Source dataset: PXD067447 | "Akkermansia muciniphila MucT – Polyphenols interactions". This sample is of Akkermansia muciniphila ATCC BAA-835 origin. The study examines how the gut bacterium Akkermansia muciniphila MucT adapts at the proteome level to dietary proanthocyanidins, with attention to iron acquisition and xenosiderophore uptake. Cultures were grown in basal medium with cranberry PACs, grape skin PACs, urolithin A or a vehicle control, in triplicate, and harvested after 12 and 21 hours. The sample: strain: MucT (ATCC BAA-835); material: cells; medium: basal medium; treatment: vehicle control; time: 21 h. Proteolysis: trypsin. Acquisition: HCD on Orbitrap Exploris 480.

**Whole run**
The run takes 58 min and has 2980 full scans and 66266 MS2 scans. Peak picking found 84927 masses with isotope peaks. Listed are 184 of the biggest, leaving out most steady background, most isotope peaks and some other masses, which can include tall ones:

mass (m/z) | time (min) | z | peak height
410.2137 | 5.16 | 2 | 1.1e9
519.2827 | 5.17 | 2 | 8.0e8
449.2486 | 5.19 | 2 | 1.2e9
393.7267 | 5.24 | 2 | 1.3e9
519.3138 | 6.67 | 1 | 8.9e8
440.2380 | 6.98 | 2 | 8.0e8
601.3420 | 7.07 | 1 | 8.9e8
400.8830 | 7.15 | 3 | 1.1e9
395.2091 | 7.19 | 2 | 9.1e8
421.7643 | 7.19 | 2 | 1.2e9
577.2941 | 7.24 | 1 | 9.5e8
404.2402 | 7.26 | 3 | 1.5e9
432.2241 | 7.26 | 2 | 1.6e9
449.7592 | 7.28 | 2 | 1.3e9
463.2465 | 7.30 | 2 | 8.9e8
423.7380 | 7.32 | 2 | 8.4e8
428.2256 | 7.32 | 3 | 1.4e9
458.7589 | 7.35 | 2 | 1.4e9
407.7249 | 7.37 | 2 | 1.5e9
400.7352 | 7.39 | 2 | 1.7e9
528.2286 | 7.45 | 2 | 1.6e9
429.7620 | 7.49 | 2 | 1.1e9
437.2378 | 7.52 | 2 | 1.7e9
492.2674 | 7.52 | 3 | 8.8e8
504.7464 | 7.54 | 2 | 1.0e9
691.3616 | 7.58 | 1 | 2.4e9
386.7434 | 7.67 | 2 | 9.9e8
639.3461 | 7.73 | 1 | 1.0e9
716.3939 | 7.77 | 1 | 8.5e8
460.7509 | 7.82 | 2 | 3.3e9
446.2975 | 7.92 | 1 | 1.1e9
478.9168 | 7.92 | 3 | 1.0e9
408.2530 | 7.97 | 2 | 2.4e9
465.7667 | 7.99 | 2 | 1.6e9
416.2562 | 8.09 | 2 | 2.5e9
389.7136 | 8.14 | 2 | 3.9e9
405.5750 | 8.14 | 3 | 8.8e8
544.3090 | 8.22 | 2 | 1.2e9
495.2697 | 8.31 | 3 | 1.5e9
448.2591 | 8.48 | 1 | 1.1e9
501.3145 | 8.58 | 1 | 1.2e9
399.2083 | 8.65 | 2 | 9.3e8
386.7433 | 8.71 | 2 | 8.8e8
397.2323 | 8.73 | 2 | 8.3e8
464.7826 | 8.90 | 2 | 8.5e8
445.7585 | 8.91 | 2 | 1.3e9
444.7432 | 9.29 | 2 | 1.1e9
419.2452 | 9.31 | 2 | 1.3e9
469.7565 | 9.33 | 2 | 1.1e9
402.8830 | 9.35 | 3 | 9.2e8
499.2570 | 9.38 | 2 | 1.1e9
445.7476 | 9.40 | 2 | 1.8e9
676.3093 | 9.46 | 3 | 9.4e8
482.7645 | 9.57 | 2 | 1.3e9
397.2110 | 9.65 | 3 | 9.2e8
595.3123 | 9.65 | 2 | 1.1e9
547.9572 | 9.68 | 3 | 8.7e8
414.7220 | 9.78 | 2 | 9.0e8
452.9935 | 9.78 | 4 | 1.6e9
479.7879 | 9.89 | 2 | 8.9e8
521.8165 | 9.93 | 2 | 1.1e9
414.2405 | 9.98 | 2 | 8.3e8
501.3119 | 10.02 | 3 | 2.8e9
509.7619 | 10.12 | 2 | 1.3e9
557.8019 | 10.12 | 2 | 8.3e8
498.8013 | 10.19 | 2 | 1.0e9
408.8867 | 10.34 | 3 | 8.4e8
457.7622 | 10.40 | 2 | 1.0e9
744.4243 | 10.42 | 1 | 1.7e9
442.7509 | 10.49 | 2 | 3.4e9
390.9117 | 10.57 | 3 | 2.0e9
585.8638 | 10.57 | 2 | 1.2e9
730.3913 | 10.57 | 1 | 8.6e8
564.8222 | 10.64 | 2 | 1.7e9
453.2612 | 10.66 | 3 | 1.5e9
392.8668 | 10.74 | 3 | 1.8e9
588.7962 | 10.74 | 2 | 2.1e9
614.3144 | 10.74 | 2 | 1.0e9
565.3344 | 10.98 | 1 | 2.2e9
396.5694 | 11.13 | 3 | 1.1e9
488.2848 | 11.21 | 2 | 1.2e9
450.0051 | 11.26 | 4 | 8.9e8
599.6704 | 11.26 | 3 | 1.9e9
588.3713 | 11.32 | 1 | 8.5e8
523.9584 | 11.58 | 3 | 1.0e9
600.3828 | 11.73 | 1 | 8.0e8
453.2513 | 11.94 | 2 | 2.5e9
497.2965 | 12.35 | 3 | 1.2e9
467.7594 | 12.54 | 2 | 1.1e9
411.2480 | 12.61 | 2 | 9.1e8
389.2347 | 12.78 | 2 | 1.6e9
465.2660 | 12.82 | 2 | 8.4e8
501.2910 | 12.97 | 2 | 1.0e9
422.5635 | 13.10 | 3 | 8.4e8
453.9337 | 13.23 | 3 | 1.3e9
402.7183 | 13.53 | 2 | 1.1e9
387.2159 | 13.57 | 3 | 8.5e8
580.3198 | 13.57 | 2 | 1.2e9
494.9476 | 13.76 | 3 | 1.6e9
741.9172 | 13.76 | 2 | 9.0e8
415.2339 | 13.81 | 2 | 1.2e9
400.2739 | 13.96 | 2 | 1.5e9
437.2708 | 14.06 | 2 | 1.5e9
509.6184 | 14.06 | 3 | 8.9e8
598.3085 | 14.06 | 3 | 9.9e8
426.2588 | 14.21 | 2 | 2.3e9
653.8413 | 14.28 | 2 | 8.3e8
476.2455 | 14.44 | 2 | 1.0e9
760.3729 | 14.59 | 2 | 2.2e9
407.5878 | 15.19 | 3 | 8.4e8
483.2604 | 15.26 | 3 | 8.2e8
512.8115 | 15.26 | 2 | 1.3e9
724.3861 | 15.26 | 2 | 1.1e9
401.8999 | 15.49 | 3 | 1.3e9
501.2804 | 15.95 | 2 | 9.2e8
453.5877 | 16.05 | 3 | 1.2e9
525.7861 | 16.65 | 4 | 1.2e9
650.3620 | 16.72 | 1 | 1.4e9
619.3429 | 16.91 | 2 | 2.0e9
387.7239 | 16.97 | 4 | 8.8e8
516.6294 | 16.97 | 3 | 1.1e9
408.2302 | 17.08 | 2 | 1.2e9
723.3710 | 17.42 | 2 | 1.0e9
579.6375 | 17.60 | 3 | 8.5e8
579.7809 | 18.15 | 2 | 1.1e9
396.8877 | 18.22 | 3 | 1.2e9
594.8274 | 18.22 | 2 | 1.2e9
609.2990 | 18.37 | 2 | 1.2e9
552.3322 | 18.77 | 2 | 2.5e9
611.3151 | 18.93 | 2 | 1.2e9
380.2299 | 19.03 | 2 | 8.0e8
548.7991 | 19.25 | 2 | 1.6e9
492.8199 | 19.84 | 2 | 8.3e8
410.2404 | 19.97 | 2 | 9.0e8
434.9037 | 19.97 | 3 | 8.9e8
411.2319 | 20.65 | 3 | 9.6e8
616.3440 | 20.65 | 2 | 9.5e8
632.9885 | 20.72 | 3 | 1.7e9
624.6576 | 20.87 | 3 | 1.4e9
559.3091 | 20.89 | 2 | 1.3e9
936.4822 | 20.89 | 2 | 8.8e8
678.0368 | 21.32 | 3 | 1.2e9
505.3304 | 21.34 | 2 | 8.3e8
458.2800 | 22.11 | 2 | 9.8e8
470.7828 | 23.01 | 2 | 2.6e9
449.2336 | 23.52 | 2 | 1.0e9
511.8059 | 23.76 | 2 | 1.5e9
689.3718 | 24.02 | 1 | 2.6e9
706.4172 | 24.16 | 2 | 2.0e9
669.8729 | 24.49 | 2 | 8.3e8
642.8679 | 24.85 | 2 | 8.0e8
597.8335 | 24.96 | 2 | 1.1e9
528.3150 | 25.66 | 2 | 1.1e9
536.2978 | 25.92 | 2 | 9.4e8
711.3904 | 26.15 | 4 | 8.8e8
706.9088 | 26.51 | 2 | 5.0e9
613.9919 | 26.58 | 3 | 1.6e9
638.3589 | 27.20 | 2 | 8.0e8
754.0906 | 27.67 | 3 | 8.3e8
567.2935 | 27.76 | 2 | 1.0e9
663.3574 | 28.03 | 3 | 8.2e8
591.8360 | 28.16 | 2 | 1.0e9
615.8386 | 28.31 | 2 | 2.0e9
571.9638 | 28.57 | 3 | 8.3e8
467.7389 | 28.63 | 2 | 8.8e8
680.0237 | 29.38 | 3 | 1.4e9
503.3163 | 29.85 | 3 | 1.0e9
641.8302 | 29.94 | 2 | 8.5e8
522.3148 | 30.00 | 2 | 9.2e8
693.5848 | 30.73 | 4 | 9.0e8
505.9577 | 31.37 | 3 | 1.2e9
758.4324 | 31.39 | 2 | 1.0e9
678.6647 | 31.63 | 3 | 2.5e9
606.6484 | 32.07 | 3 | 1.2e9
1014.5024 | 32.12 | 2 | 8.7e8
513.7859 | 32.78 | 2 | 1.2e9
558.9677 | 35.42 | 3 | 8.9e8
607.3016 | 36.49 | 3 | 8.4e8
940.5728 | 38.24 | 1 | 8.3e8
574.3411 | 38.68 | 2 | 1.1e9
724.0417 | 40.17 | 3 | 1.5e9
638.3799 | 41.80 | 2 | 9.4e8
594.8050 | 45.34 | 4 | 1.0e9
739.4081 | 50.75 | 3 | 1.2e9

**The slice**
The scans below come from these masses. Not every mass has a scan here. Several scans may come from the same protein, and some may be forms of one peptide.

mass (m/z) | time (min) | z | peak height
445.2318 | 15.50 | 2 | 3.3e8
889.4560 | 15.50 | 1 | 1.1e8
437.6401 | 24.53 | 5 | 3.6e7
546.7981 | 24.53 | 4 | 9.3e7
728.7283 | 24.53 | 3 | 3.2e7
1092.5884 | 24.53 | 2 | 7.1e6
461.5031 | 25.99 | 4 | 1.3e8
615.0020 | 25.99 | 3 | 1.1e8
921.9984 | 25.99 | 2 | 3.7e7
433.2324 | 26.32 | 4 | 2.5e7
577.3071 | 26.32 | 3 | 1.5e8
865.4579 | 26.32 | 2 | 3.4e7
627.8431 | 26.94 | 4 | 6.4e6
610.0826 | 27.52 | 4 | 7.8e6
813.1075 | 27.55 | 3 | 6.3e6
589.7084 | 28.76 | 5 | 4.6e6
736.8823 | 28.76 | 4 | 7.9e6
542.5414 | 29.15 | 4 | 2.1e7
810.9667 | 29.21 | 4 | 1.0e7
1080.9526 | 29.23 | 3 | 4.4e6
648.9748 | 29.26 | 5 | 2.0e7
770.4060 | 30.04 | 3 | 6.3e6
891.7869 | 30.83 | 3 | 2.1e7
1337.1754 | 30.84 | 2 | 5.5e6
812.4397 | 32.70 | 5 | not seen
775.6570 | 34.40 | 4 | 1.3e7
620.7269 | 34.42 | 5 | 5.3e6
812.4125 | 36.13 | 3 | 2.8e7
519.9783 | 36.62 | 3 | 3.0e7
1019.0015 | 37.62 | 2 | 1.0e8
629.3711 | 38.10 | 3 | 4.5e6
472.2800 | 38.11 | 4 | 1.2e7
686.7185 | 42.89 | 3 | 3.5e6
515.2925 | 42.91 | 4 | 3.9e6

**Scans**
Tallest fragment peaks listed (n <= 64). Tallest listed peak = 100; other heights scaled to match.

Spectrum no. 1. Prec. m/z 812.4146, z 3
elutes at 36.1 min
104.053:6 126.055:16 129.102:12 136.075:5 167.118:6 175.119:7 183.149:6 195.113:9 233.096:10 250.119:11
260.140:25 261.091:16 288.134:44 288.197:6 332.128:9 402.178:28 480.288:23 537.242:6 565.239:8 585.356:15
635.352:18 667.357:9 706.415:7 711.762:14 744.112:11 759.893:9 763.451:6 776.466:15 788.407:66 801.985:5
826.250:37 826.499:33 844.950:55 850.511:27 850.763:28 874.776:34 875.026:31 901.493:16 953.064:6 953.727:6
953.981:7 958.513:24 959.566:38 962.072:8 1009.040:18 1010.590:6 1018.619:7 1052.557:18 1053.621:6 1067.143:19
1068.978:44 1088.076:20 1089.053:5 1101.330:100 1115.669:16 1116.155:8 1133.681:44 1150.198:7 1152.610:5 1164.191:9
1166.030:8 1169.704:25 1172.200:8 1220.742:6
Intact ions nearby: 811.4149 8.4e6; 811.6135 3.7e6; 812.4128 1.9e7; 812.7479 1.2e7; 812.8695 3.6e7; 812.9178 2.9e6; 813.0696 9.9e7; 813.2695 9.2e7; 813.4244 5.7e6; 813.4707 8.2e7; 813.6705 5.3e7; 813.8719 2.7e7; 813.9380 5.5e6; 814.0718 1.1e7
Identified fragments: 104.05 imm(M), 175.12 y1, 233.10 a2, 261.09 b2, 332.13 b3, 667.36 y11^2, 759.89 y13^2, 788.41 y14^2, 844.95 y15^2, 901.49 y16^2, 958.51 y17^2, 1009.04 y18^2, 1052.56 y19^2, 1088.08 y20^2
Ranking:
1) MEASTNLIGGQPFSIANMREIR | confident
From: Tryptophanase (Amuc_1995, B2UP35)
Looks chimeric with: TWNYPPPPVIIRPQPPPPRPVPPSPIPLPVKPSLYR (5+), giving 288.13 b2, 402.18 b3, 565.24 b4, 635.35 y5, 763.45 y6, 959.57 y8, 1169.70 y10

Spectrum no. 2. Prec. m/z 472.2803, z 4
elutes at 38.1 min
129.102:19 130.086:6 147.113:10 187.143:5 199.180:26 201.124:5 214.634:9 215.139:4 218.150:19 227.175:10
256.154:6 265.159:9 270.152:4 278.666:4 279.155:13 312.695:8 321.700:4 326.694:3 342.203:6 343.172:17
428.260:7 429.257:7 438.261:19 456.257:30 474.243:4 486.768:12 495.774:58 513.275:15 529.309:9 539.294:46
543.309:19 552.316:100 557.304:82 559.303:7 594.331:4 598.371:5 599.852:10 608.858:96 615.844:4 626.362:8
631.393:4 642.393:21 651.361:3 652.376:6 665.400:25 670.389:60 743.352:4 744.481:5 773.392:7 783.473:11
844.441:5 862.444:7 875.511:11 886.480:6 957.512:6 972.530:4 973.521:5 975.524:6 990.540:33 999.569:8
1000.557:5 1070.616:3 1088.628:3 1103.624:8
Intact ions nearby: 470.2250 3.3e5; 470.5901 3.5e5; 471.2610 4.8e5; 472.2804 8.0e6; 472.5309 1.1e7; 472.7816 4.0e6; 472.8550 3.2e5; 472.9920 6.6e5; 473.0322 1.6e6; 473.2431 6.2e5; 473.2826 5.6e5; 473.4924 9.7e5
Identified fragments: 129.10 y1-18, 130.09 y1-17, 147.11 y1, 187.14 internal IT-28, 199.18 internal IL-28, 201.12 y2-17, 215.14 internal IT, 218.15 y2, 227.18 internal IL, 270.15 b5-18^2, 279.16 b5^2, 326.69 b6-18^2, 342.20 internal LID, 343.17 b3, 428.26 a4, 429.26 y7-18^2, 438.26 y7^2, 456.26 b4, 486.77 y8-18^2, 495.77 y8^2, 529.31 a5, 539.29 b5-18, 543.31 y9-18^2, 552.32 y9^2, 557.30 b5, 599.85 y10-18^2, 608.86 y10^2, 631.39 y5, 642.39 a6, 652.38 b6-18, 665.40 y11^2, 670.39 b6, 783.47 b7, 875.51 y7, 972.53 y8-18, 973.52 y8-17, 990.54 y8, 1103.62 y9
Ranking:
1) ARDITILIDMIRKEAK | confident
From: Multifunctional fusion protein (murB, B2UPW2)

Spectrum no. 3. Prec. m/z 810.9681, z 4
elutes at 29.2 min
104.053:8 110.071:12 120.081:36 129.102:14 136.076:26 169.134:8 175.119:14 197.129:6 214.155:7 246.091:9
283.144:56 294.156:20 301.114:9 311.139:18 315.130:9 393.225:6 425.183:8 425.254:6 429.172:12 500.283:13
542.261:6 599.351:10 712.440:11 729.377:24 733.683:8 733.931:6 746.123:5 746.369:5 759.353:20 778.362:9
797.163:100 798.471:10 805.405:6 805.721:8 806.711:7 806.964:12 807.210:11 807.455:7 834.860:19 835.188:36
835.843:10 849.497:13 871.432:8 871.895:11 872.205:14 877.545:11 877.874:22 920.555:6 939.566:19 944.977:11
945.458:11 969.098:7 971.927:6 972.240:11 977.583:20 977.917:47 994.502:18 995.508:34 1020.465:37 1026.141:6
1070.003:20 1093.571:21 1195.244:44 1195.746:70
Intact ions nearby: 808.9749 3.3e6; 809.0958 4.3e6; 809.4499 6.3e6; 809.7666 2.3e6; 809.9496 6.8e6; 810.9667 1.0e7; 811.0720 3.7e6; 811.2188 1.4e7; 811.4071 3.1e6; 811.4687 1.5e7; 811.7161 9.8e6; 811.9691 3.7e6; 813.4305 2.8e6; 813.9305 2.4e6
Identified fragments: 110.07 imm(H), 120.08 imm(F), 136.08 imm(Y), 169.13 internal VP-28, 175.12 y1, 197.13 internal VP, 283.14 a2, 301.11 internal NGE, 311.14 b2, 315.13 internal GEQ, 425.18 b3, 425.25 y7^2, 429.17 internal NGEQ, 500.28 y4, 599.35 y5, 712.44 y6, 797.16 y20^3, 806.71 prec-17^4, 806.96 prec-17^4 isotope, 807.21 prec-17^4 2nd isotope, 807.46 prec-17^4 3rd isotope, 834.86 y21^3, 835.19 y21^3 isotope, 849.50 y7, 877.55 y22^3, 877.87 y22^3 isotope, 920.56 y23^3, 939.57 y24^3, 969.10 y16^2, 977.58 y25^3, 977.92 y25^3 isotope, 1195.24 y20^2, 1195.75 y20^2 isotope
Ranking:
1) FYNGEQIPLELHKVRVVQKLHLVPVER | fairly confident
From: Tryptophanase (Amuc_1995, B2UP35)

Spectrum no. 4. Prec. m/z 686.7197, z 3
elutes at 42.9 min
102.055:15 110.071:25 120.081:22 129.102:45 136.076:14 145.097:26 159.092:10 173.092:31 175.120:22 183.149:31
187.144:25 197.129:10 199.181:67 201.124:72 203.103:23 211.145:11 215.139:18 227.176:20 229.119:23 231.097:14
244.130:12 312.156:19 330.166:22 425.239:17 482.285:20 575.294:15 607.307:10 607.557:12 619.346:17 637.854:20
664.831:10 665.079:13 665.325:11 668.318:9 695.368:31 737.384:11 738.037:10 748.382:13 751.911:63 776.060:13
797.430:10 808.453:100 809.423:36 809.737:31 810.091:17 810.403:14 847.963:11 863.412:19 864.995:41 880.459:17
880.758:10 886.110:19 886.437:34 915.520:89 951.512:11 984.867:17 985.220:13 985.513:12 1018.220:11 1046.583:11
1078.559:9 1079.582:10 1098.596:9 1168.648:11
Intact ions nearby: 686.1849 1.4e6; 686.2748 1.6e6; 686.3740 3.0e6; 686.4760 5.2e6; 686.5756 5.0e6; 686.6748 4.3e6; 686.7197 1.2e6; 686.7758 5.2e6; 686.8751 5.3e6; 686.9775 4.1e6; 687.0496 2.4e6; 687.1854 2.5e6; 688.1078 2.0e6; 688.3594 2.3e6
Identified fragments: 102.06 imm(E), 175.12 y1, 201.12 a2, 229.12 b2, 312.16 b3-18, 330.17 b3, 425.24 b4-18, 637.85 y10^2, 695.37 y11^2, 751.91 y12^2, 808.45 y13^2, 865.00 y14^2, 915.52 y15^2
Ranking:
1) DITILIDMIRKEAKENR | fairly confident
From: Multifunctional fusion protein (murB, B2UPW2)

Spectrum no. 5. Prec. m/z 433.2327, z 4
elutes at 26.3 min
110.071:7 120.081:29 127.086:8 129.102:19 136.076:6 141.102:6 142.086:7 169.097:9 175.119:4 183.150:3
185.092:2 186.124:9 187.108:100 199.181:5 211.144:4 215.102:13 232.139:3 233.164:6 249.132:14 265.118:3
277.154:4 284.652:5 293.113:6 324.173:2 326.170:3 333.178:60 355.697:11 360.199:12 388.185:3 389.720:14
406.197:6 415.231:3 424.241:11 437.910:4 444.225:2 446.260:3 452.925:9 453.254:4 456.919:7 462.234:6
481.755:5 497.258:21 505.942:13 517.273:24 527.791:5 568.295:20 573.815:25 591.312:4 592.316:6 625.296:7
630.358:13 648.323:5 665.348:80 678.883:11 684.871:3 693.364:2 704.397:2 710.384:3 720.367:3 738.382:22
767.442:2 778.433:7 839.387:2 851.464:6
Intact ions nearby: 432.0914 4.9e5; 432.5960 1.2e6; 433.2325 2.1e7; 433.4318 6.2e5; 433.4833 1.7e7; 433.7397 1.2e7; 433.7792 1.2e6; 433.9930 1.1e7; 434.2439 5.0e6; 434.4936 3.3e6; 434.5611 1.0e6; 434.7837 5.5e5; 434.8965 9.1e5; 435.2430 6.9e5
Identified fragments: 110.07 imm(H), 120.08 imm(F), 136.08 imm(Y), 141.10 internal PA-28, 169.10 internal PA, 175.12 y1, 183.15 internal LP-28, 186.12 internal GK, 187.11 a2, 211.14 internal LP, 215.10 b2, 232.14 y2, 249.13 y4^2, 265.12 internal EY-28, 277.15 internal YL, 284.65 y5^2, 293.11 internal EY, 333.18 y6^2, 360.20 y3, 388.19 internal EYL-18, 389.72 y7^2, 406.20 internal EYL, 437.91 y11^3, 446.26 y8^2, 456.92 y12^3, 462.23 internal FGKE, 497.26 y4, 505.94 y13^3, 527.79 y9^2, 568.30 y5, 592.32 y10^2, 648.32 y6-17, 665.35 y6, 684.87 y12^2, 778.43 y7, 839.39 b7
Ranking:
1) DVFGKEYLLPAHQGR | confident
From: Tryptophanase (Amuc_1995, B2UP35)

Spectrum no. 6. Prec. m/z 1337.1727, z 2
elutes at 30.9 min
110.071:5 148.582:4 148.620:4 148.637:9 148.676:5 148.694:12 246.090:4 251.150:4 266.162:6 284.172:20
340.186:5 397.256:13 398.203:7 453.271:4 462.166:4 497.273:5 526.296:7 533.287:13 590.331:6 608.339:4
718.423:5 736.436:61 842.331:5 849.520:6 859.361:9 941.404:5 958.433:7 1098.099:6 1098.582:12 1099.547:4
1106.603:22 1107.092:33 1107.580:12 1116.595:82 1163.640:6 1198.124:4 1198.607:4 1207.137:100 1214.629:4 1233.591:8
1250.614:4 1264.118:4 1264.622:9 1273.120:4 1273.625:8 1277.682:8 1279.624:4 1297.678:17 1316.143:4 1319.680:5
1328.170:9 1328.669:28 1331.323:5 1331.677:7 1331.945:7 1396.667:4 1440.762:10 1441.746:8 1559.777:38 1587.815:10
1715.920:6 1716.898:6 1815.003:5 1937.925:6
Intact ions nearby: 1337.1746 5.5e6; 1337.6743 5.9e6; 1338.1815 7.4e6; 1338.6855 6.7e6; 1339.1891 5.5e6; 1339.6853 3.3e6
Identified fragments: 110.07 imm(H), 246.09 b2, 266.16 y2-18, 284.17 y2, 340.19 internal PLE, 397.26 y3, 398.20 internal PSNV, 453.27 internal IPLE, 462.17 b4, 497.27 internal PSNVV, 526.30 y4, 590.33 internal PLELH, 718.42 y6-18, 736.44 y6, 842.33 b8-17, 849.52 y7, 859.36 b8, 941.40 b9-17, 958.43 b9, 1163.64 y10, 1214.63 y21^2, 1233.59 b11, 1264.12 b22^2, 1264.62 b22^2 isotope, 1277.68 y11, 1328.17 prec-18^2, 1328.67 prec-17^2, 1396.67 b12, 1440.76 y12, 1587.82 y13, 1715.92 y14, 1937.93 b17
Ranking:
1) MNSEPSNVVKFYNGEQIPLELHK | confident
From: Tryptophanase (Amuc_1995, B2UP35)

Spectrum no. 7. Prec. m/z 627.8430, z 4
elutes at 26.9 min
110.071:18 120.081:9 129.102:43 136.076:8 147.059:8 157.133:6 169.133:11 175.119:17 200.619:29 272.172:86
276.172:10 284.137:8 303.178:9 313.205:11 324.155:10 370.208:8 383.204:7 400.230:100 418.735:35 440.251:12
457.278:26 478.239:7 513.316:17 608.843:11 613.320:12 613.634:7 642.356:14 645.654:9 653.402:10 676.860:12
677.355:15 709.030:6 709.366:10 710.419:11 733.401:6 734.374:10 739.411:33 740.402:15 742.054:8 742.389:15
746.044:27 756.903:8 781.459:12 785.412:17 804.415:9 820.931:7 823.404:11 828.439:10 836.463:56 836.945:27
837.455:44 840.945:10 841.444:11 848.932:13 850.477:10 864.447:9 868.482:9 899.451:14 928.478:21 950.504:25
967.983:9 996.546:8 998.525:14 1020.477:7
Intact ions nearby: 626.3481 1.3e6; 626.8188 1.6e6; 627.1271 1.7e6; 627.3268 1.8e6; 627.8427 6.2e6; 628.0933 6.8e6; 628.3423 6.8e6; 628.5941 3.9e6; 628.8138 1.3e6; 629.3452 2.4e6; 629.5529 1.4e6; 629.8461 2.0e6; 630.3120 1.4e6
Identified fragments: 120.08 imm(F), 175.12 y1, 200.62 y4^2, 276.17 internal FK, 303.18 y3, 324.16 internal PPE, 370.21 y7^2, 383.20 y4-17, 400.23 y4, 418.74 y8^2, 440.25 b4-17, 457.28 b4, 513.32 y5, 642.36 y6, 653.40 b6, 710.42 b7, 739.41 y7, 756.90 y13^2, 781.46 b8, 785.41 y14^2, 820.93 y15^2, 828.44 b16-17^2, 836.46 y8, 836.95 b16^2, 850.48 b9-18, 864.45 y16^2, 868.48 b9, 928.48 y18^2, 950.50 y9, 996.55 b11, 998.53 b19^2
Ranking:
1) KLSQPVGASAGC(pam)IFKNPPEIPAGR | leaning
From: Multifunctional fusion protein (murB, B2UPW2), if the peptide is right

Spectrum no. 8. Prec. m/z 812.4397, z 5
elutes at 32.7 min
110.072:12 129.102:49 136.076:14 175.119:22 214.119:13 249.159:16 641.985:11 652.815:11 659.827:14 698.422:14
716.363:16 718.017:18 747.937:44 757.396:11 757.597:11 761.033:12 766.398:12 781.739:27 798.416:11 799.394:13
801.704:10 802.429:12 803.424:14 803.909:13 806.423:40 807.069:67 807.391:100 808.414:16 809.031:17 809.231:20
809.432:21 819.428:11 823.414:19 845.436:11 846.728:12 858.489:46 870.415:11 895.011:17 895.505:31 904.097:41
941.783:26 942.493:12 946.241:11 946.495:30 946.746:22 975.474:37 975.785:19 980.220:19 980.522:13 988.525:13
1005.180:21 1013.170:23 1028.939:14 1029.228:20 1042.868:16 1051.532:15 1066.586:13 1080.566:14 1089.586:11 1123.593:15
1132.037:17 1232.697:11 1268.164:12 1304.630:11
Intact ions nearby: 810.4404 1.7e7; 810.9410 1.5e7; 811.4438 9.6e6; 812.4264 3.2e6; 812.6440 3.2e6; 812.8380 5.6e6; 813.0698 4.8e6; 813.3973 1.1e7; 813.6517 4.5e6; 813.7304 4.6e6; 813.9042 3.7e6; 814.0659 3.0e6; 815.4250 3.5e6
Identified fragments: 110.07 imm(H), 175.12 y1, 781.74 y23^3, 802.43 b24^3, 809.03 prec-17^5, 809.23 prec-17^5 isotope, 809.43 prec-17^5 2nd isotope, 858.49 b17^2, 1051.53 y20^2, 1123.59 y22^2
Ranking:
1) GSNIIVRDGGLRGAVIHPSGGEFDVLEIQGNRLTAGAGVR | tentative
From: Multifunctional fusion protein (murB, B2UPW2), if the peptide is right

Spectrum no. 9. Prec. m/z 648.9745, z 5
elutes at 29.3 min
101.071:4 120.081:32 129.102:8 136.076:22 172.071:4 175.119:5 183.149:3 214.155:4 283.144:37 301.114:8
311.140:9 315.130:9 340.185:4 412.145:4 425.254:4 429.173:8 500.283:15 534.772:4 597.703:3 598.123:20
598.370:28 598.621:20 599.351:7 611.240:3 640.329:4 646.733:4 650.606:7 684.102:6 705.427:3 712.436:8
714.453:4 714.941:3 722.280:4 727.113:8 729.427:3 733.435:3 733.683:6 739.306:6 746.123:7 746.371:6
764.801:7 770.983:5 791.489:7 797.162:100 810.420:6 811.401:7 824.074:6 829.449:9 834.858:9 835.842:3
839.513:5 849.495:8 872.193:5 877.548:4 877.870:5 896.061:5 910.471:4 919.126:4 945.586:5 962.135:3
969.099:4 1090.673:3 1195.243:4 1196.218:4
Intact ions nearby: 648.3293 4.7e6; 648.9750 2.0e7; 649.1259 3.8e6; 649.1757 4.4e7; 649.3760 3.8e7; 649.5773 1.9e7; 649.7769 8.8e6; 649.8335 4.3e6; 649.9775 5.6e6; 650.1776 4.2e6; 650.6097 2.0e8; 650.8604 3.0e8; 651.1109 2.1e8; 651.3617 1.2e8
The same neutral mass as scan 3, in a different charge state and at about the same time. Shared peaks include scan 3's y6, y7, y7^2, y16^2, y20^2, y20^3, y21^3 and y22^3.
Identified fragments: 101.07 imm(Q), 120.08 imm(F), 136.08 imm(Y), 172.07 internal NG, 175.12 y1, 283.14 a2, 301.11 internal NGE, 311.14 b2, 315.13 internal GEQ, 340.19 internal PLE, 425.25 y7^2, 429.17 internal NGEQ, 500.28 y4, 599.35 y5, 611.24 b5, 684.10 y17^3, 712.44 y6, 722.28 b6-17, 727.11 y18^3, 739.31 b6, 764.80 y19^3, 797.16 y20^3, 834.86 y21^3, 849.50 y7, 877.55 y22^3, 969.10 y16^2, 1090.67 y9, 1195.24 y20^2
Ranking:
1) FYNGEQIPLELHKVRVVQKLHLVPVER | confident
From: Tryptophanase (Amuc_1995, B2UP35)

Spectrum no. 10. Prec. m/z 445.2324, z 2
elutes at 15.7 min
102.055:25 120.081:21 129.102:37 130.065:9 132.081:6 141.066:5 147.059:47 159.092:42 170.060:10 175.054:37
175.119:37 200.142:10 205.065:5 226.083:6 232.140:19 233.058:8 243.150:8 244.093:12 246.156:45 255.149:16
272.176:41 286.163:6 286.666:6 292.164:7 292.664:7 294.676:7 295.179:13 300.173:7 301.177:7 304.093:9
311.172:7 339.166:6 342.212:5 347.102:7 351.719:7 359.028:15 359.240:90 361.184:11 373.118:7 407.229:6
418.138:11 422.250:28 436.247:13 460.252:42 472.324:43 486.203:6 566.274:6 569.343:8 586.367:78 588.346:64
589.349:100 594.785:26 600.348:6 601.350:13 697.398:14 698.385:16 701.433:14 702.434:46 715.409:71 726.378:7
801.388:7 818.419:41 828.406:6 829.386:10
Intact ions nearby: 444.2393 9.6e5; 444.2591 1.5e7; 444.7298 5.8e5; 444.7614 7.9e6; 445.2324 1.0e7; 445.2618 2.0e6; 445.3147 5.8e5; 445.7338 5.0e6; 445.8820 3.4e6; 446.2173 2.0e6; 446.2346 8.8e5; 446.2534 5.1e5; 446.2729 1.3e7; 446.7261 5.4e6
Identified fragments: 102.06 imm(E), 147.06 a2, 175.05 b2, 175.12 y1, 205.07 internal CE-28, 226.08 internal EN-18, 233.06 internal CE, 244.09 internal EN, 246.16 y2, 304.09 b3, 342.21 y3-17, 347.10 internal CEN, 359.24 y3, 418.14 b4, 472.32 y4, 569.34 y5-17, 586.37 y5, 697.40 y6-18, 698.39 y6-17, 715.41 y6, 801.39 y7-17, 818.42 y7
Ranking:
1) ACENIIAR | confident
From: Tryptophanase (Amuc_1995, B2UP35)
Looks chimeric with: WLKVEGR (2+), giving 232.14 y2, 300.17 b2, 361.18 y3, 460.25 y4, 588.35 y5, 701.43 y6

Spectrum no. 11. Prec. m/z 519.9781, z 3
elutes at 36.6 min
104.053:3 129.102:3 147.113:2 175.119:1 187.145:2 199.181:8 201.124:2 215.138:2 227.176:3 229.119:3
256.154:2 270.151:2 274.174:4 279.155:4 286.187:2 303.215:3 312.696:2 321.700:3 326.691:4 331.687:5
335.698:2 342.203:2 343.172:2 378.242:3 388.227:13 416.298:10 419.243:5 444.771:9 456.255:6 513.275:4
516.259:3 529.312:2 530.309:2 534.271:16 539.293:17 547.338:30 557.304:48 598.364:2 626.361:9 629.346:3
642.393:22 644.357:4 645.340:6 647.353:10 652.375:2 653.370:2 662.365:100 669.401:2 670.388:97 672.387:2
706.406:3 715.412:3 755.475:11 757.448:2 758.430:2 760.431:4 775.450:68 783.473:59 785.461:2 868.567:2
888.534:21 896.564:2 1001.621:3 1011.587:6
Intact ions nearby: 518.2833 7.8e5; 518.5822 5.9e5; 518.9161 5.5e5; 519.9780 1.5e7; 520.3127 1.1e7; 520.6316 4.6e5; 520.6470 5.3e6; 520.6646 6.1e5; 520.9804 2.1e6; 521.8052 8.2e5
Relative to scan 2, this peptide measures about 328.18 Da lighter. Shared peaks include that scan's b3, b4, b5, b5^2, b6, b7 and y1. Shifted by that mass, divided by the ion's charge: that scan's y5 to 303.22 (y2 here), y7 to 547.34 (y4 here), y7^2 to 274.17 (y4^2 here), y8 to 662.37 (y5 here), y8^2 to 331.69 (y5^2 here).
Identified fragments: 104.05 imm(M), 129.10 y1-18, 147.11 y1, 187.15 internal IT-28, 199.18 internal IL-28, 201.12 internal DI-28, 215.14 internal IT, 227.18 internal IL, 229.12 internal DI, 270.15 b5-18^2, 274.17 y4^2, 279.16 b5^2, 286.19 y2-17, 303.22 y2, 326.69 b6-18^2, 331.69 y5^2, 335.70 b6^2, 342.20 internal LID, 343.17 b3, 388.23 y6^2, 416.30 y3, 444.77 y7^2, 456.26 b4, 516.26 internal DMIR, 529.31 a5, 530.31 y4-17, 539.29 b5-18, 547.34 y4, 557.30 b5, 642.39 a6, 644.36 y5-18, 645.34 y5-17, 652.38 b6-18, 662.37 y5, 670.39 b6, 706.41 b12^2, 755.48 a7, 758.43 y6-17, 775.45 y6, 783.47 b7, 868.57 a8, 888.53 y7, 896.56 b8, 1001.62 y8, 1011.59 b9
Ranking:
1) ARDITILIDMIRK | confident
From: Multifunctional fusion protein (murB, B2UPW2)

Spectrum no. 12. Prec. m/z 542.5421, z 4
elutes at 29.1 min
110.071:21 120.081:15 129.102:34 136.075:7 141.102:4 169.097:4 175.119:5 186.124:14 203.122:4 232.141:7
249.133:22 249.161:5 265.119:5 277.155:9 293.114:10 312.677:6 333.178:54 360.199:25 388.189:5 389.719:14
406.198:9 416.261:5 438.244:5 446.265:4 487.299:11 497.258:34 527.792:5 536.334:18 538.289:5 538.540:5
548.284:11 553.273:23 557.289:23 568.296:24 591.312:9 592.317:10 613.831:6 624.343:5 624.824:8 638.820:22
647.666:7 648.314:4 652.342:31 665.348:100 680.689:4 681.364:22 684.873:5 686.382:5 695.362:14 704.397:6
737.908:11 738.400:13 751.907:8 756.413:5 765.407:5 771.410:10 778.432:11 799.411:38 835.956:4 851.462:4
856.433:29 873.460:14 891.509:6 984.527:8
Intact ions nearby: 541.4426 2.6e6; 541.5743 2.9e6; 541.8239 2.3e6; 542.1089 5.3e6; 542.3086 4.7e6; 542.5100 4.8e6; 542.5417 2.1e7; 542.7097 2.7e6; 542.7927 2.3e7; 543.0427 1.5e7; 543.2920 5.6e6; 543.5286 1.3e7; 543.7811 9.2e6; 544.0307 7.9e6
Compared with scan 5, this peptide measures about 437.24 Da heavier. Recurring here: scan 5's y6, y6^2, y7, y7^2, y8^2, y9^2, y10^2 and y12^2. Moved by the same mass: that scan's b2 to 652.34 (b6 here).
Identified fragments: 110.07 imm(H), 120.08 imm(F), 136.08 imm(Y), 141.10 internal PA-28, 169.10 internal PA, 175.12 y1, 186.12 internal GK, 232.14 y2, 249.13 y4^2, 249.16 internal YL-28, 265.12 b3-17, 277.16 internal YL, 293.11 internal EY, 333.18 y6^2, 360.20 y3, 388.19 internal EYL-18, 389.72 y7^2, 406.20 internal EYL, 438.24 b4, 446.27 y8^2, 497.26 y4, 527.79 y9^2, 538.29 prec-17^4, 538.54 prec-17^4 isotope, 548.28 b10-18^2, 553.27 b5, 557.29 b10^2, 568.30 y5, 592.32 y10^2, 624.34 a6, 638.82 b11^2, 652.34 b6, 665.35 y6, 684.87 y12^2, 695.36 b12^2, 751.91 b13^2, 771.41 a7, 778.43 y7, 799.41 b7, 835.96 b15^2, 856.43 b8, 891.51 y8, 984.53 b9
Ranking:
1) (pyro)-QAVRDVFGKEYLLPAHQGR | confident
From: Tryptophanase (Amuc_1995, B2UP35)

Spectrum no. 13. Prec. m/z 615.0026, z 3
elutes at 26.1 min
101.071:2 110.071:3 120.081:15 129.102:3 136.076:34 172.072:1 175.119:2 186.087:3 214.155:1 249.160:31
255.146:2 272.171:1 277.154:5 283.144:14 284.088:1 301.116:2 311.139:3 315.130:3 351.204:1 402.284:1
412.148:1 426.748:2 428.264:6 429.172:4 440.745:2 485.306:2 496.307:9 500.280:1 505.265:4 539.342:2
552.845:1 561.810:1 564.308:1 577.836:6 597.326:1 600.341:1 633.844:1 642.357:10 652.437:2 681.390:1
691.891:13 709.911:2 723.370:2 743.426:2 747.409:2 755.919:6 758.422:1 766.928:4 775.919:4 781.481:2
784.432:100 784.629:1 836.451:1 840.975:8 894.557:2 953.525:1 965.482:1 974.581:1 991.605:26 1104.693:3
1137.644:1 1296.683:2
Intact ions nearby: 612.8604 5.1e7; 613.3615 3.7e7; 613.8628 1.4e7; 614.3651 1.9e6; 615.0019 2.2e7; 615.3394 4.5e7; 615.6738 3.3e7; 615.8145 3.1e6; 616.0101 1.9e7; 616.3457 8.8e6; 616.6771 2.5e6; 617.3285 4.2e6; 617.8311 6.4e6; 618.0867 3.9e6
Relative to scan 9, the neutral mass is about 1397.85 Da lighter. Recurring here: scan 9's b2 and y1. Shifted by that mass, divided by the ion's charge: scan 9's y20^2 to 496.31 (y8^2 here).
Identified fragments: 101.07 imm(Q), 110.07 imm(H), 120.08 imm(F), 136.08 imm(Y), 175.12 y1, 283.14 a2, 301.12 internal NGE, 311.14 b2, 315.13 internal GEQ, 402.28 y3, 429.17 internal NGEQ, 496.31 y8^2, 539.34 y4, 552.85 y9^2, 681.39 y11^2, 709.91 y12^2, 758.42 y13-17^2, 766.93 y13^2, 894.56 y7, 974.58 y8-17, 991.61 y8, 1104.69 y9
Ranking:
1) FYNGEQIPLELHKVR | confident
From: Tryptophanase (Amuc_1995, B2UP35)

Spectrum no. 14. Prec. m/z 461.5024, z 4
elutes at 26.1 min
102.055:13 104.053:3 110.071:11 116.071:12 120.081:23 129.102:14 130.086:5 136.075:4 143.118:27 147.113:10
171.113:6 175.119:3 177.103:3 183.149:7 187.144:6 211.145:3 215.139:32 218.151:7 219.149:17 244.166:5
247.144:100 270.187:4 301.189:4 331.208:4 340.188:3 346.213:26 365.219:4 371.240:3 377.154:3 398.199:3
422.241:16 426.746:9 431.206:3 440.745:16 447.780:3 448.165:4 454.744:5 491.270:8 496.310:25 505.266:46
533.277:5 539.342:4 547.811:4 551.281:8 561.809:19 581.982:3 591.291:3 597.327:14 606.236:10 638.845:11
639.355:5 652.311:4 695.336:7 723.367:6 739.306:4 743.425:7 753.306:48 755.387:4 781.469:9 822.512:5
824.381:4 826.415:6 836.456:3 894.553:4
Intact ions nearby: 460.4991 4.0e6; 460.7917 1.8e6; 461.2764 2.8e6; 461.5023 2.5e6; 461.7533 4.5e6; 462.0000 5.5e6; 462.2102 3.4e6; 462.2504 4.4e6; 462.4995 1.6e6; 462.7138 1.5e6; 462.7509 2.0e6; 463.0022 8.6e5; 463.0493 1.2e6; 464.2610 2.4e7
Same neutral mass as scan 13, in a different charge state and at about the same time. The peaks in common include that scan's y1, y4, y7 and y8^2.
Identified fragments: 102.06 imm(E), 110.07 imm(H), 120.08 imm(F), 136.08 imm(Y), 175.12 y1, 331.21 y8^3, 447.78 y7^2, 496.31 y8^2, 539.34 y4, 739.31 b6, 781.47 y6, 894.55 y7
Ranking:
1) FYNGEQIPLELHKVR | confident
From: Tryptophanase (Amuc_1995, B2UP35)

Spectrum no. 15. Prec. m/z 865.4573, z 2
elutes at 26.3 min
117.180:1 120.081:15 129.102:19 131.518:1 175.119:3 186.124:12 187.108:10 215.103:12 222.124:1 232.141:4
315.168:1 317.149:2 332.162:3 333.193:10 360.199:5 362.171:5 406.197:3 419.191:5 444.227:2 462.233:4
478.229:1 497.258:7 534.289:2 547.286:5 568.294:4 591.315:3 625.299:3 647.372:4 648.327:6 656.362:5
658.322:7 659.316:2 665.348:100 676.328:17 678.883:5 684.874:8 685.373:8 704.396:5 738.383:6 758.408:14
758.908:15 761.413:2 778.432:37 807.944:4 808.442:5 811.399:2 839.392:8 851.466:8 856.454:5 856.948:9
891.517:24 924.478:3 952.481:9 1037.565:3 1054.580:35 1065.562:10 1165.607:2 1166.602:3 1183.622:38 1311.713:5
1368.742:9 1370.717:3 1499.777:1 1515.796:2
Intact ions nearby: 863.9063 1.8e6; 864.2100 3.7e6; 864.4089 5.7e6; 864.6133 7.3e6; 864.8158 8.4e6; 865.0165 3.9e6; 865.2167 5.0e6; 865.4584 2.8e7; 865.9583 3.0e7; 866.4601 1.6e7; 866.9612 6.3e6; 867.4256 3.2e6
Same neutral mass as scan 5, in a different charge state and at about the same time. The peaks in common include that scan's y1, y2, y3, y4, y5, y6, y7 and y12^2.
Identified fragments: 120.08 imm(F), 175.12 y1, 186.12 internal GK, 187.11 a2, 215.10 b2, 232.14 y2, 315.17 internal GKE, 333.19 internal FGK, 360.20 y3, 362.17 b3, 406.20 internal EYL, 419.19 b4, 462.23 internal FGKE, 478.23 internal GKEY, 497.26 y4, 534.29 internal KEYL, 547.29 b5, 568.29 y5, 648.33 y6-17, 656.36 y11^2, 658.32 b6-18, 665.35 y6, 676.33 b6, 684.87 y12^2, 685.37 y12^2 isotope, 758.41 y13^2, 758.91 y13^2 isotope, 778.43 y7, 807.94 y14^2, 808.44 y14^2 isotope, 811.40 a7, 839.39 b7, 856.45 prec-18^2, 856.95 prec-17^2, 891.52 y8, 924.48 a8, 952.48 b8, 1037.57 a9, 1054.58 y9, 1065.56 b9, 1165.61 y10-18, 1166.60 y10-17, 1183.62 y10, 1311.71 y11, 1368.74 y12, 1370.72 b12, 1515.80 y13
Ranking:
1) DVFGKEYLLPAHQGR | confident
From: Tryptophanase (Amuc_1995, B2UP35)

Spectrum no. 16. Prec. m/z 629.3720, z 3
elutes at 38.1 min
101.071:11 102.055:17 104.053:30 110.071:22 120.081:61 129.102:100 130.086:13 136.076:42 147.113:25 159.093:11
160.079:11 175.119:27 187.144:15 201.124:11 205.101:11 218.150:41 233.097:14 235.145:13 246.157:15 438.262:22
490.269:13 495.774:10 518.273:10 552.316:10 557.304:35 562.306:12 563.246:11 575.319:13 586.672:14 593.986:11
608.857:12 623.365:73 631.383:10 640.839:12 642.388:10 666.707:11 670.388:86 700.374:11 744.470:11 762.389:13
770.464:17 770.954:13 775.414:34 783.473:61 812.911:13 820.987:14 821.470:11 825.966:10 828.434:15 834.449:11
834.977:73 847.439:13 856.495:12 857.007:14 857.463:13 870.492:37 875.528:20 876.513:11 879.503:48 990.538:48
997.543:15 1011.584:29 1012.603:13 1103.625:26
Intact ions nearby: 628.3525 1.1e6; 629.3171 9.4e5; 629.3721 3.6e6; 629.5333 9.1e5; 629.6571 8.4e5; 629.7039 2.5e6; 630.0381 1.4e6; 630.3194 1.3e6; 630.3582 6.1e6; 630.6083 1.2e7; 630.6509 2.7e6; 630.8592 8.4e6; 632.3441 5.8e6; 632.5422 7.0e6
The same neutral mass as scan 2, at another charge and at about the same time. Shared peaks include scan 2's y2, y5, y7^2, y8, y8^2, y9, y9^2 and y10^2.
Identified fragments: 102.06 imm(E), 104.05 imm(M), 129.10 y1-18, 130.09 y1-17, 147.11 y1, 201.12 y2-17, 218.15 y2, 438.26 y7^2, 495.77 y8^2, 552.32 y9^2, 557.30 b5, 608.86 y10^2, 623.37 prec-18^3, 631.38 y5, 670.39 b6, 744.47 y6, 783.47 b7, 821.47 y14-17^2, 825.97 b14-18^2, 834.98 b14^2, 870.49 b15^2, 990.54 y8, 1011.58 b9, 1103.63 y9
Ranking:
1) ARDITILIDMIRKEAK | confident
From: Multifunctional fusion protein (murB, B2UPW2)

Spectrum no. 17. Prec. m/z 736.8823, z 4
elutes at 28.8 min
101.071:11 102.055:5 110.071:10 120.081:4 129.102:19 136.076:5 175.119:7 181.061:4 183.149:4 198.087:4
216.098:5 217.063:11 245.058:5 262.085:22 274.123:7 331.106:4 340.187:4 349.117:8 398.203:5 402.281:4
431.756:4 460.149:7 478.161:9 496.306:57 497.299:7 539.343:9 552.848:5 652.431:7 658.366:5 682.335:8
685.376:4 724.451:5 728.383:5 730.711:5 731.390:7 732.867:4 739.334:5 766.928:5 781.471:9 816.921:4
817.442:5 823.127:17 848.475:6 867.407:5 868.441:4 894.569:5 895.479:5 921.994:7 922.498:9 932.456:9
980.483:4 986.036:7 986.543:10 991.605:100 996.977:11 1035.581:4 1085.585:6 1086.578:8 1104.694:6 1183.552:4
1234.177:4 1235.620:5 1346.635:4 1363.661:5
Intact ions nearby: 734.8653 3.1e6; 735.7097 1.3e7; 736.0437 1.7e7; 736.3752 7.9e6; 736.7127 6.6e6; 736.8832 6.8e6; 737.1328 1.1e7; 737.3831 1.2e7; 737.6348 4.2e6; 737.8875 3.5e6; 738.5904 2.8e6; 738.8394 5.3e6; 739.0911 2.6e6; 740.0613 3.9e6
Against scan 13, the neutral mass is about 1101.51 Da heavier. Recurring here: scan 13's y3, y4, y7, y8, y8^2, y9, y9^2 and y13^2.
Identified fragments: 101.07 imm(Q), 102.06 imm(E), 110.07 imm(H), 120.08 imm(F), 136.08 imm(Y), 175.12 y1, 198.09 b2-64, 245.06 b2-17, 262.09 b2, 331.11 b3-18, 340.19 internal PLE, 349.12 b3, 398.20 internal PSNV, 402.28 y3, 460.15 b4-18, 478.16 b4, 496.31 y8^2, 539.34 y4, 552.85 y9^2, 652.43 y5, 766.93 y13^2, 781.47 y6, 823.13 y21^3, 848.48 y14^2, 894.57 y7, 921.99 y15^2, 922.50 y15^2 isotope, 986.04 y16^2, 986.54 y16^2 isotope, 991.61 y8, 1035.58 y17^2, 1104.69 y9, 1234.18 y21^2
Ranking:
1) M(ox)NSEPSNVVKFYNGEQIPLELHKVR | confident
From: Tryptophanase (Amuc_1995, B2UP35)

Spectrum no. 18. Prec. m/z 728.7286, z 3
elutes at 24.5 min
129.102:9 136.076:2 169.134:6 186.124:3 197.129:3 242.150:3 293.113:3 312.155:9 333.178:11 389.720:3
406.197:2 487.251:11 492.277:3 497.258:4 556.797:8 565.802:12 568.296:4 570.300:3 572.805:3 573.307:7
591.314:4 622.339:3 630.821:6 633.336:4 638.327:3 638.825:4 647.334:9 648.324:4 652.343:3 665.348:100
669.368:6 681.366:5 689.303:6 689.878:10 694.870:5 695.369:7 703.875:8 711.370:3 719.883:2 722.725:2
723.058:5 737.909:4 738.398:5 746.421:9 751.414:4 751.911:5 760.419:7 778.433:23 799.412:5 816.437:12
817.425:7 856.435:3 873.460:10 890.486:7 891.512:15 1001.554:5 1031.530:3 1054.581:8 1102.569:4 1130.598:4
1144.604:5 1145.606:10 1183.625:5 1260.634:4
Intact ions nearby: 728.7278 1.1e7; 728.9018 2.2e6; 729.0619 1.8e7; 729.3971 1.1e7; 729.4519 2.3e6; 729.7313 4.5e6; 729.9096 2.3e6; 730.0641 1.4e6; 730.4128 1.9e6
Relative to scan 12, this peptide measures about 17.02 Da heavier. The peaks in common include that scan's y4, y5, y6, y6^2, y7, y7^2 and y8. Shifted by that mass: scan 12's b5 to 570.30, b6 to 669.37, b7 to 816.44, b8 to 873.46, b9 to 1001.55.
Identified fragments: 136.08 imm(Y), 186.12 internal GK, 293.11 internal EY, 333.18 y6^2, 389.72 y7^2, 406.20 internal EYL, 492.28 b9-18^2, 497.26 y4, 556.80 b10-18^2, 565.80 b10^2, 568.30 y5, 570.30 b5, 638.33 b11-18^2, 638.83 b11-17^2, 647.33 b11^2, 648.32 y6-17, 652.34 b6-17, 665.35 y6, 669.37 b6, 694.87 b12-18^2, 695.37 b12-17^2, 703.88 b12^2, 722.73 prec-18^3, 723.06 prec-17^3, 751.41 b13-18^2, 751.91 b13-17^2, 760.42 b13^2, 778.43 y7, 799.41 b7-17, 816.44 b7, 856.44 b8-17, 873.46 b8, 891.51 y8, 1001.55 b9, 1054.58 y9, 1130.60 b10, 1183.63 y10
Ranking:
1) QAVRDVFGKEYLLPAHQGR | confident
From: Tryptophanase (Amuc_1995, B2UP35)

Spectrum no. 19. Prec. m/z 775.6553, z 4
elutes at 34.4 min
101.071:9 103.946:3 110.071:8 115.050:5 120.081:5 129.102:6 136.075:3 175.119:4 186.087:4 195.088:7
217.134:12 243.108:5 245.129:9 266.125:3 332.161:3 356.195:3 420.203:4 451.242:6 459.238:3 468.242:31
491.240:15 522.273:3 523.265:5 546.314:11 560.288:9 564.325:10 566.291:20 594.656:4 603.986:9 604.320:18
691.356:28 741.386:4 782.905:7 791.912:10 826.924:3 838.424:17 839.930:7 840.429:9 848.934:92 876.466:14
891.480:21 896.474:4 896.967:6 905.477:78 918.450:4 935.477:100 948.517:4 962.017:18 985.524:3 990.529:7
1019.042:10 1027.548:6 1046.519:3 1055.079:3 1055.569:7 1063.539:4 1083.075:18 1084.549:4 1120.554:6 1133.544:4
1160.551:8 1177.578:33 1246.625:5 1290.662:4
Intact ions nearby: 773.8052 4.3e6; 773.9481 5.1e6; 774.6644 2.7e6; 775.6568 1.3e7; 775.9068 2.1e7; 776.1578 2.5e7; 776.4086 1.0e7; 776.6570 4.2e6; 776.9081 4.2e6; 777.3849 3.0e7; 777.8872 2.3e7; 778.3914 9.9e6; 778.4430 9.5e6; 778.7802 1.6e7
Identified fragments: 101.07 imm(Q), 110.07 imm(H), 115.05 internal GG, 120.08 imm(F), 175.12 y1, 186.09 internal GQ, 195.09 b2, 217.13 internal PF-28, 243.11 internal GGQ, 245.13 internal PF, 266.13 b3, 332.16 internal PFS, 356.20 internal IGGQ, 420.20 y3, 451.24 b5, 459.24 y8-18^2, 468.24 y8^2, 491.24 y4, 523.27 y9-18^2, 546.31 b6-18, 564.33 b6, 566.29 b16^3, 603.99 b17^3, 604.32 y5, 691.36 y6, 741.39 b14^2, 782.91 b15-18^2, 791.91 b15^2, 838.42 y7, 839.93 b16-18^2, 840.43 b16-18^2 isotope, 848.93 b16^2, 896.47 b17-18^2, 896.97 b17-17^2, 905.48 b17^2, 918.45 y8-17, 935.48 y8, 962.02 b18^2, 990.53 b19^2, 1019.04 b20^2, 1046.52 y9-17, 1063.54 y9, 1083.08 b21^2, 1120.55 y10, 1160.55 y11-17, 1177.58 y11, 1290.66 y12
Ranking:
1) HGAGKIPFVRMEASTNLIGGQPFSIANMR | confident
From: Tryptophanase (Amuc_1995, B2UP35)

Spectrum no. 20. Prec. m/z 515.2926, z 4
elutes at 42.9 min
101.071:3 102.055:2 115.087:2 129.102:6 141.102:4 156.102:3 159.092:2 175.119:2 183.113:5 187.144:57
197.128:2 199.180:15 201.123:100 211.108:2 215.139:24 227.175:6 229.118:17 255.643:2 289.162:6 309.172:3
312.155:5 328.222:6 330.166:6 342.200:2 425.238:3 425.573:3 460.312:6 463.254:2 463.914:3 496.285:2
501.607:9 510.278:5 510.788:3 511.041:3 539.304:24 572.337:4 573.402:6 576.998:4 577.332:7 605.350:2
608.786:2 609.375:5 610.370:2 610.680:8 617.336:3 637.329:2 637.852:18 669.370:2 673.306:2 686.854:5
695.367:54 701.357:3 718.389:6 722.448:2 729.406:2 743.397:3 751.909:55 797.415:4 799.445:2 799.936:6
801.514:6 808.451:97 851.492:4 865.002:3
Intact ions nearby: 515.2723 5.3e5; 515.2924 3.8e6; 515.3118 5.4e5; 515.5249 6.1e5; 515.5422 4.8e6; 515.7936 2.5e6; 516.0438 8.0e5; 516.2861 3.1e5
The same neutral mass as scan 4, at another charge and at about the same time. Shared peaks include that scan's b2, b3, y1, y10^2, y11^2, y12^2 and y13^2.
Identified fragments: 102.06 imm(E), 175.12 y1, 187.14 internal IT-28, 197.13 internal IT-18, 199.18 internal IL-28, 201.12 a2, 211.11 b2-18, 215.14 internal IT, 227.18 internal IL, 229.12 b2, 289.16 y2, 309.17 y5^2, 312.16 b3-18, 328.22 internal ITI, 330.17 b3, 342.20 internal LID, 425.24 b4-18, 425.57 y10^3, 463.91 y11^3, 501.61 y12^3, 510.79 prec-18^4, 511.04 prec-18^4 isotope, 539.30 y13^3, 572.34 y9^2, 577.00 y14^3, 577.33 y14^3 isotope, 610.68 y15^3, 617.34 y5, 637.85 y10^2, 686.85 y11-17^2, 695.37 y11^2, 743.40 y12-17^2, 751.91 y12^2, 799.45 y13-18^2, 799.94 y13-17^2, 808.45 y13^2
Ranking:
1) DITILIDMIRKEAKENR | confident
From: Multifunctional fusion protein (murB, B2UPW2)

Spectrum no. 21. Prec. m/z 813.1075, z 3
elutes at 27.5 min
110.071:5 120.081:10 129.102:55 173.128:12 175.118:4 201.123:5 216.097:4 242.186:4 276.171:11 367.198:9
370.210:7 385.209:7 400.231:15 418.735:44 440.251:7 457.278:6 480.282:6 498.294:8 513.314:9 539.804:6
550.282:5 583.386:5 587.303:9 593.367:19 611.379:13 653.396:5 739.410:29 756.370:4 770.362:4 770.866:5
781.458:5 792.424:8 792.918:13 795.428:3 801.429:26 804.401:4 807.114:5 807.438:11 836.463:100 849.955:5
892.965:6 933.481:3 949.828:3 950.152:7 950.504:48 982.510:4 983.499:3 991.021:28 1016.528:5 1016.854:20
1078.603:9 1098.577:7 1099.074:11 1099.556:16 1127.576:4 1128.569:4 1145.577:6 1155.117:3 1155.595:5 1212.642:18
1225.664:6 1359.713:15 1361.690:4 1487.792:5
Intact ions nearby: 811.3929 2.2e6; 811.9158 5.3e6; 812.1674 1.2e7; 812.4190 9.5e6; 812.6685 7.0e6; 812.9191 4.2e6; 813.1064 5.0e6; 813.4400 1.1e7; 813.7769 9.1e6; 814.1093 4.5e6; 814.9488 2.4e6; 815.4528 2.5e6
Identified fragments: 120.08 imm(F), 173.13 internal LS-28, 175.12 y1, 201.12 internal LS, 216.10 internal SQ, 242.19 b2, 276.17 internal FK, 370.21 y7^2, 400.23 y4, 418.74 y8^2, 440.25 b4-17, 457.28 b4, 513.31 y5, 539.80 y10^2, 550.28 b12^2, 653.40 b6, 739.41 y7, 781.46 b8, 792.42 b16-18^2, 792.92 b16-17^2, 801.43 b16^2, 807.44 prec-17^3, 836.46 y8, 849.96 b17^2, 892.97 y18^2, 933.48 y9-17, 950.50 y9, 982.51 y20-17^2, 991.02 y20^2, 1078.60 y10, 1099.56 b12, 1155.12 y23^2, 1212.64 b13, 1225.66 y11, 1359.71 b14
Ranking:
1) KLSQPVGASAGCIFKNPPEIPAGR | confident
From: Multifunctional fusion protein (murB, B2UPW2)

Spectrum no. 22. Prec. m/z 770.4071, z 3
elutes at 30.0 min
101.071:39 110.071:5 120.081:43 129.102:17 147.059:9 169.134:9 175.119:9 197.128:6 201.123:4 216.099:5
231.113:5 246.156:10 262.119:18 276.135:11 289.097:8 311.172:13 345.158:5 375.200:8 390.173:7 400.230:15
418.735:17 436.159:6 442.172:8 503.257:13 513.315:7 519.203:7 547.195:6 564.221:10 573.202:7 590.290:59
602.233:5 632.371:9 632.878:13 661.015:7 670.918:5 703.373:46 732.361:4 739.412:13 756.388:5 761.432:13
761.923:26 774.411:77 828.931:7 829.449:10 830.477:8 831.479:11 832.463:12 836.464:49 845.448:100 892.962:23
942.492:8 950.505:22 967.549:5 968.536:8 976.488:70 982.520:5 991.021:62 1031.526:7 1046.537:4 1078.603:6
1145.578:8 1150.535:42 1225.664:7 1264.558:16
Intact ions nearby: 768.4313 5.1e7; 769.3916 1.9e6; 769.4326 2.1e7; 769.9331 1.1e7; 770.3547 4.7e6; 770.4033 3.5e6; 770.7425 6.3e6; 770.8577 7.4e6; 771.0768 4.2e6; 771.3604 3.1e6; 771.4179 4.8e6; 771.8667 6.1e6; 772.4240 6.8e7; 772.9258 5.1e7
Relative to scan 21, this peptide measures about 128.10 Da lighter. The peaks in common include that scan's y7, y8, y8^2, y9, y10, y11, y18^2 and y20^2.
Identified fragments: 101.07 imm(Q), 120.08 imm(F), 175.12 y1, 201.12 b2, 216.10 internal GAS, 311.17 b3-18, 345.16 internal AGCI, 400.23 y4, 418.74 y8^2, 513.32 y5, 661.02 y20^3, 739.41 y7, 828.93 y16^2, 836.46 y8, 892.96 y18^2, 942.49 y19^2, 950.51 y9, 991.02 y20^2, 1046.54 y21-17^2, 1078.60 y10, 1225.66 y11
Ranking:
1) LSQPVGASAGCIFKNPPEIPAGR | confident
From: Multifunctional fusion protein (murB, B2UPW2)

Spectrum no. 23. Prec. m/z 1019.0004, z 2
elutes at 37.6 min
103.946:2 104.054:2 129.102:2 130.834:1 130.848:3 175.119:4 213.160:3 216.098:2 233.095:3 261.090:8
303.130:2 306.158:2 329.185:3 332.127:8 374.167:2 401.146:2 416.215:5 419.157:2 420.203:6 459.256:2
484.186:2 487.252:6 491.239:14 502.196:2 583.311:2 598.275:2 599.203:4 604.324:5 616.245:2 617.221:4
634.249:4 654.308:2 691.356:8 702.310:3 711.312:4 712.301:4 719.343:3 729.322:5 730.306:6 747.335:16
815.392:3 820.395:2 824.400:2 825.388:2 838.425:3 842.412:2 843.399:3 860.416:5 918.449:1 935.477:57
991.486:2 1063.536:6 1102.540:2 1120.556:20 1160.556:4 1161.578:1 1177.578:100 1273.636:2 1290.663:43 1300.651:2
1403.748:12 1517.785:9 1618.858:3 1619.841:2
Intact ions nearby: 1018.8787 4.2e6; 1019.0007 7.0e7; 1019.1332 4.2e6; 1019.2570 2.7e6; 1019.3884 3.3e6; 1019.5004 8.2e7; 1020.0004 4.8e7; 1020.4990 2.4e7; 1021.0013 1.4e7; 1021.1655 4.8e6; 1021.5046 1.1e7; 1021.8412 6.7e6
Relative to scan 1, this peptide measures about 398.24 Da lighter. Recurring here: scan 1's b2, b3 and y1.
Identified fragments: 104.05 imm(M), 175.12 y1, 216.10 internal TN, 233.10 a2, 261.09 b2, 303.13 internal STN, 306.16 y2, 332.13 b3, 374.17 internal ASTN, 401.15 b4-18, 416.22 internal STNL, 419.16 b4, 420.20 y3, 491.24 y4, 502.20 b5-18, 604.32 y5, 616.25 b6-18, 617.22 b6-17, 634.25 b6, 691.36 y6, 719.34 a7, 729.32 b7-18, 730.31 b7-17, 747.34 b7, 838.43 y7, 842.41 b8-18, 843.40 b8-17, 860.42 b8, 918.45 y8-17, 935.48 y8, 1063.54 y9, 1120.56 y10, 1160.56 y11-17, 1177.58 y11, 1273.64 y12-17, 1290.66 y12, 1403.75 y13, 1517.79 y14
Ranking:
1) MEASTNLIGGQPFSIANMR | confident
From: Tryptophanase (Amuc_1995, B2UP35)

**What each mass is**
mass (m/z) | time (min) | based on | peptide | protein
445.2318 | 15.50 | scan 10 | ACENIIAR | Tryptophanase (B2UP35)
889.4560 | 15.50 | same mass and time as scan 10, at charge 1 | ACENIIAR | Tryptophanase (B2UP35)
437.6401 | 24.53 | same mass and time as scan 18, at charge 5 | QAVRDVFGKEYLLPAHQGR | Tryptophanase (B2UP35)
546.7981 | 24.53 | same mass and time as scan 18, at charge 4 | QAVRDVFGKEYLLPAHQGR | Tryptophanase (B2UP35)
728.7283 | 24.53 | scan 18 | QAVRDVFGKEYLLPAHQGR | Tryptophanase (B2UP35)
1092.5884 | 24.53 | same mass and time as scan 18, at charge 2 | QAVRDVFGKEYLLPAHQGR | Tryptophanase (B2UP35)
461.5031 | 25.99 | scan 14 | FYNGEQIPLELHKVR | Tryptophanase (B2UP35)
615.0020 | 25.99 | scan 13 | FYNGEQIPLELHKVR | Tryptophanase (B2UP35)
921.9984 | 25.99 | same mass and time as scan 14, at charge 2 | FYNGEQIPLELHKVR | Tryptophanase (B2UP35)
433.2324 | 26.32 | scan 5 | DVFGKEYLLPAHQGR | Tryptophanase (B2UP35)
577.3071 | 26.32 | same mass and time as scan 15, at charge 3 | DVFGKEYLLPAHQGR | Tryptophanase (B2UP35)
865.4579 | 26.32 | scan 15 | DVFGKEYLLPAHQGR | Tryptophanase (B2UP35)
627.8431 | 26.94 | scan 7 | KLSQPVGASAGC(pam)IFKNPPEIPAGR (uncertain) | murB, if the peptide is right
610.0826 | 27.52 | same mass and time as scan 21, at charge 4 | KLSQPVGASAGCIFKNPPEIPAGR | murB
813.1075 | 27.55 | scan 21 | KLSQPVGASAGCIFKNPPEIPAGR | murB
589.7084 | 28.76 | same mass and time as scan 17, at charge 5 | M(ox)NSEPSNVVKFYNGEQIPLELHKVR | Tryptophanase (B2UP35)
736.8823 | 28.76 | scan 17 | M(ox)NSEPSNVVKFYNGEQIPLELHKVR | Tryptophanase (B2UP35)
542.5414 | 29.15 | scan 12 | (pyro)-QAVRDVFGKEYLLPAHQGR | Tryptophanase (B2UP35)
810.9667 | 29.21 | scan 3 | FYNGEQIPLELHKVRVVQKLHLVPVER | Tryptophanase (B2UP35)
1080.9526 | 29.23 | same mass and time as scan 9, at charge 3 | FYNGEQIPLELHKVRVVQKLHLVPVER | Tryptophanase (B2UP35)
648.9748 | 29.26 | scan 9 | FYNGEQIPLELHKVRVVQKLHLVPVER | Tryptophanase (B2UP35)
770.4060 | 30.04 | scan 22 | LSQPVGASAGCIFKNPPEIPAGR | murB
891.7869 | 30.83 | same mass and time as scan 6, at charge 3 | MNSEPSNVVKFYNGEQIPLELHK | Tryptophanase (B2UP35)
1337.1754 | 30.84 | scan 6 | MNSEPSNVVKFYNGEQIPLELHK | Tryptophanase (B2UP35)
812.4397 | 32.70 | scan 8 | GSNIIVRDGGLRGAVIHPSGGEFDVLEIQGNRLTAGAGVR (uncertain) | murB, if the peptide is right
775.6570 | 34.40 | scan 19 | HGAGKIPFVRMEASTNLIGGQPFSIANMR | Tryptophanase (B2UP35)
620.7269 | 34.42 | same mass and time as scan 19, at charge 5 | HGAGKIPFVRMEASTNLIGGQPFSIANMR | Tryptophanase (B2UP35)
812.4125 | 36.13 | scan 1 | MEASTNLIGGQPFSIANMREIR | Tryptophanase (B2UP35)
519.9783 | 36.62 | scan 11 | ARDITILIDMIRK | murB
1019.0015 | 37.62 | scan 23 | MEASTNLIGGQPFSIANMR | Tryptophanase (B2UP35)
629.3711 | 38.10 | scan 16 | ARDITILIDMIRKEAK | murB
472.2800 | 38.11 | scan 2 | ARDITILIDMIRKEAK | murB
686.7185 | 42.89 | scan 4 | DITILIDMIRKEAKENR | murB
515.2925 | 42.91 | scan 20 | DITILIDMIRKEAKENR | murB

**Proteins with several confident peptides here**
- Scans 1, 3, 5, 6, 9, 10, 12, 13, 14, 15, 17, 18, 19 and 23: 10 peptides of Tryptophanase (Amuc_1995, B2UP35). These scans cover residues 1-37, 96-122 and 184-215 of its 487 residues.
- Scans 2, 4, 11, 16, 20, 21 and 22: 5 peptides of Multifunctional fusion protein (murB, B2UPW2). These scans cover residues 673-696 and 729-747 of its 765 residues. Scans 7 and 8 may belong here too.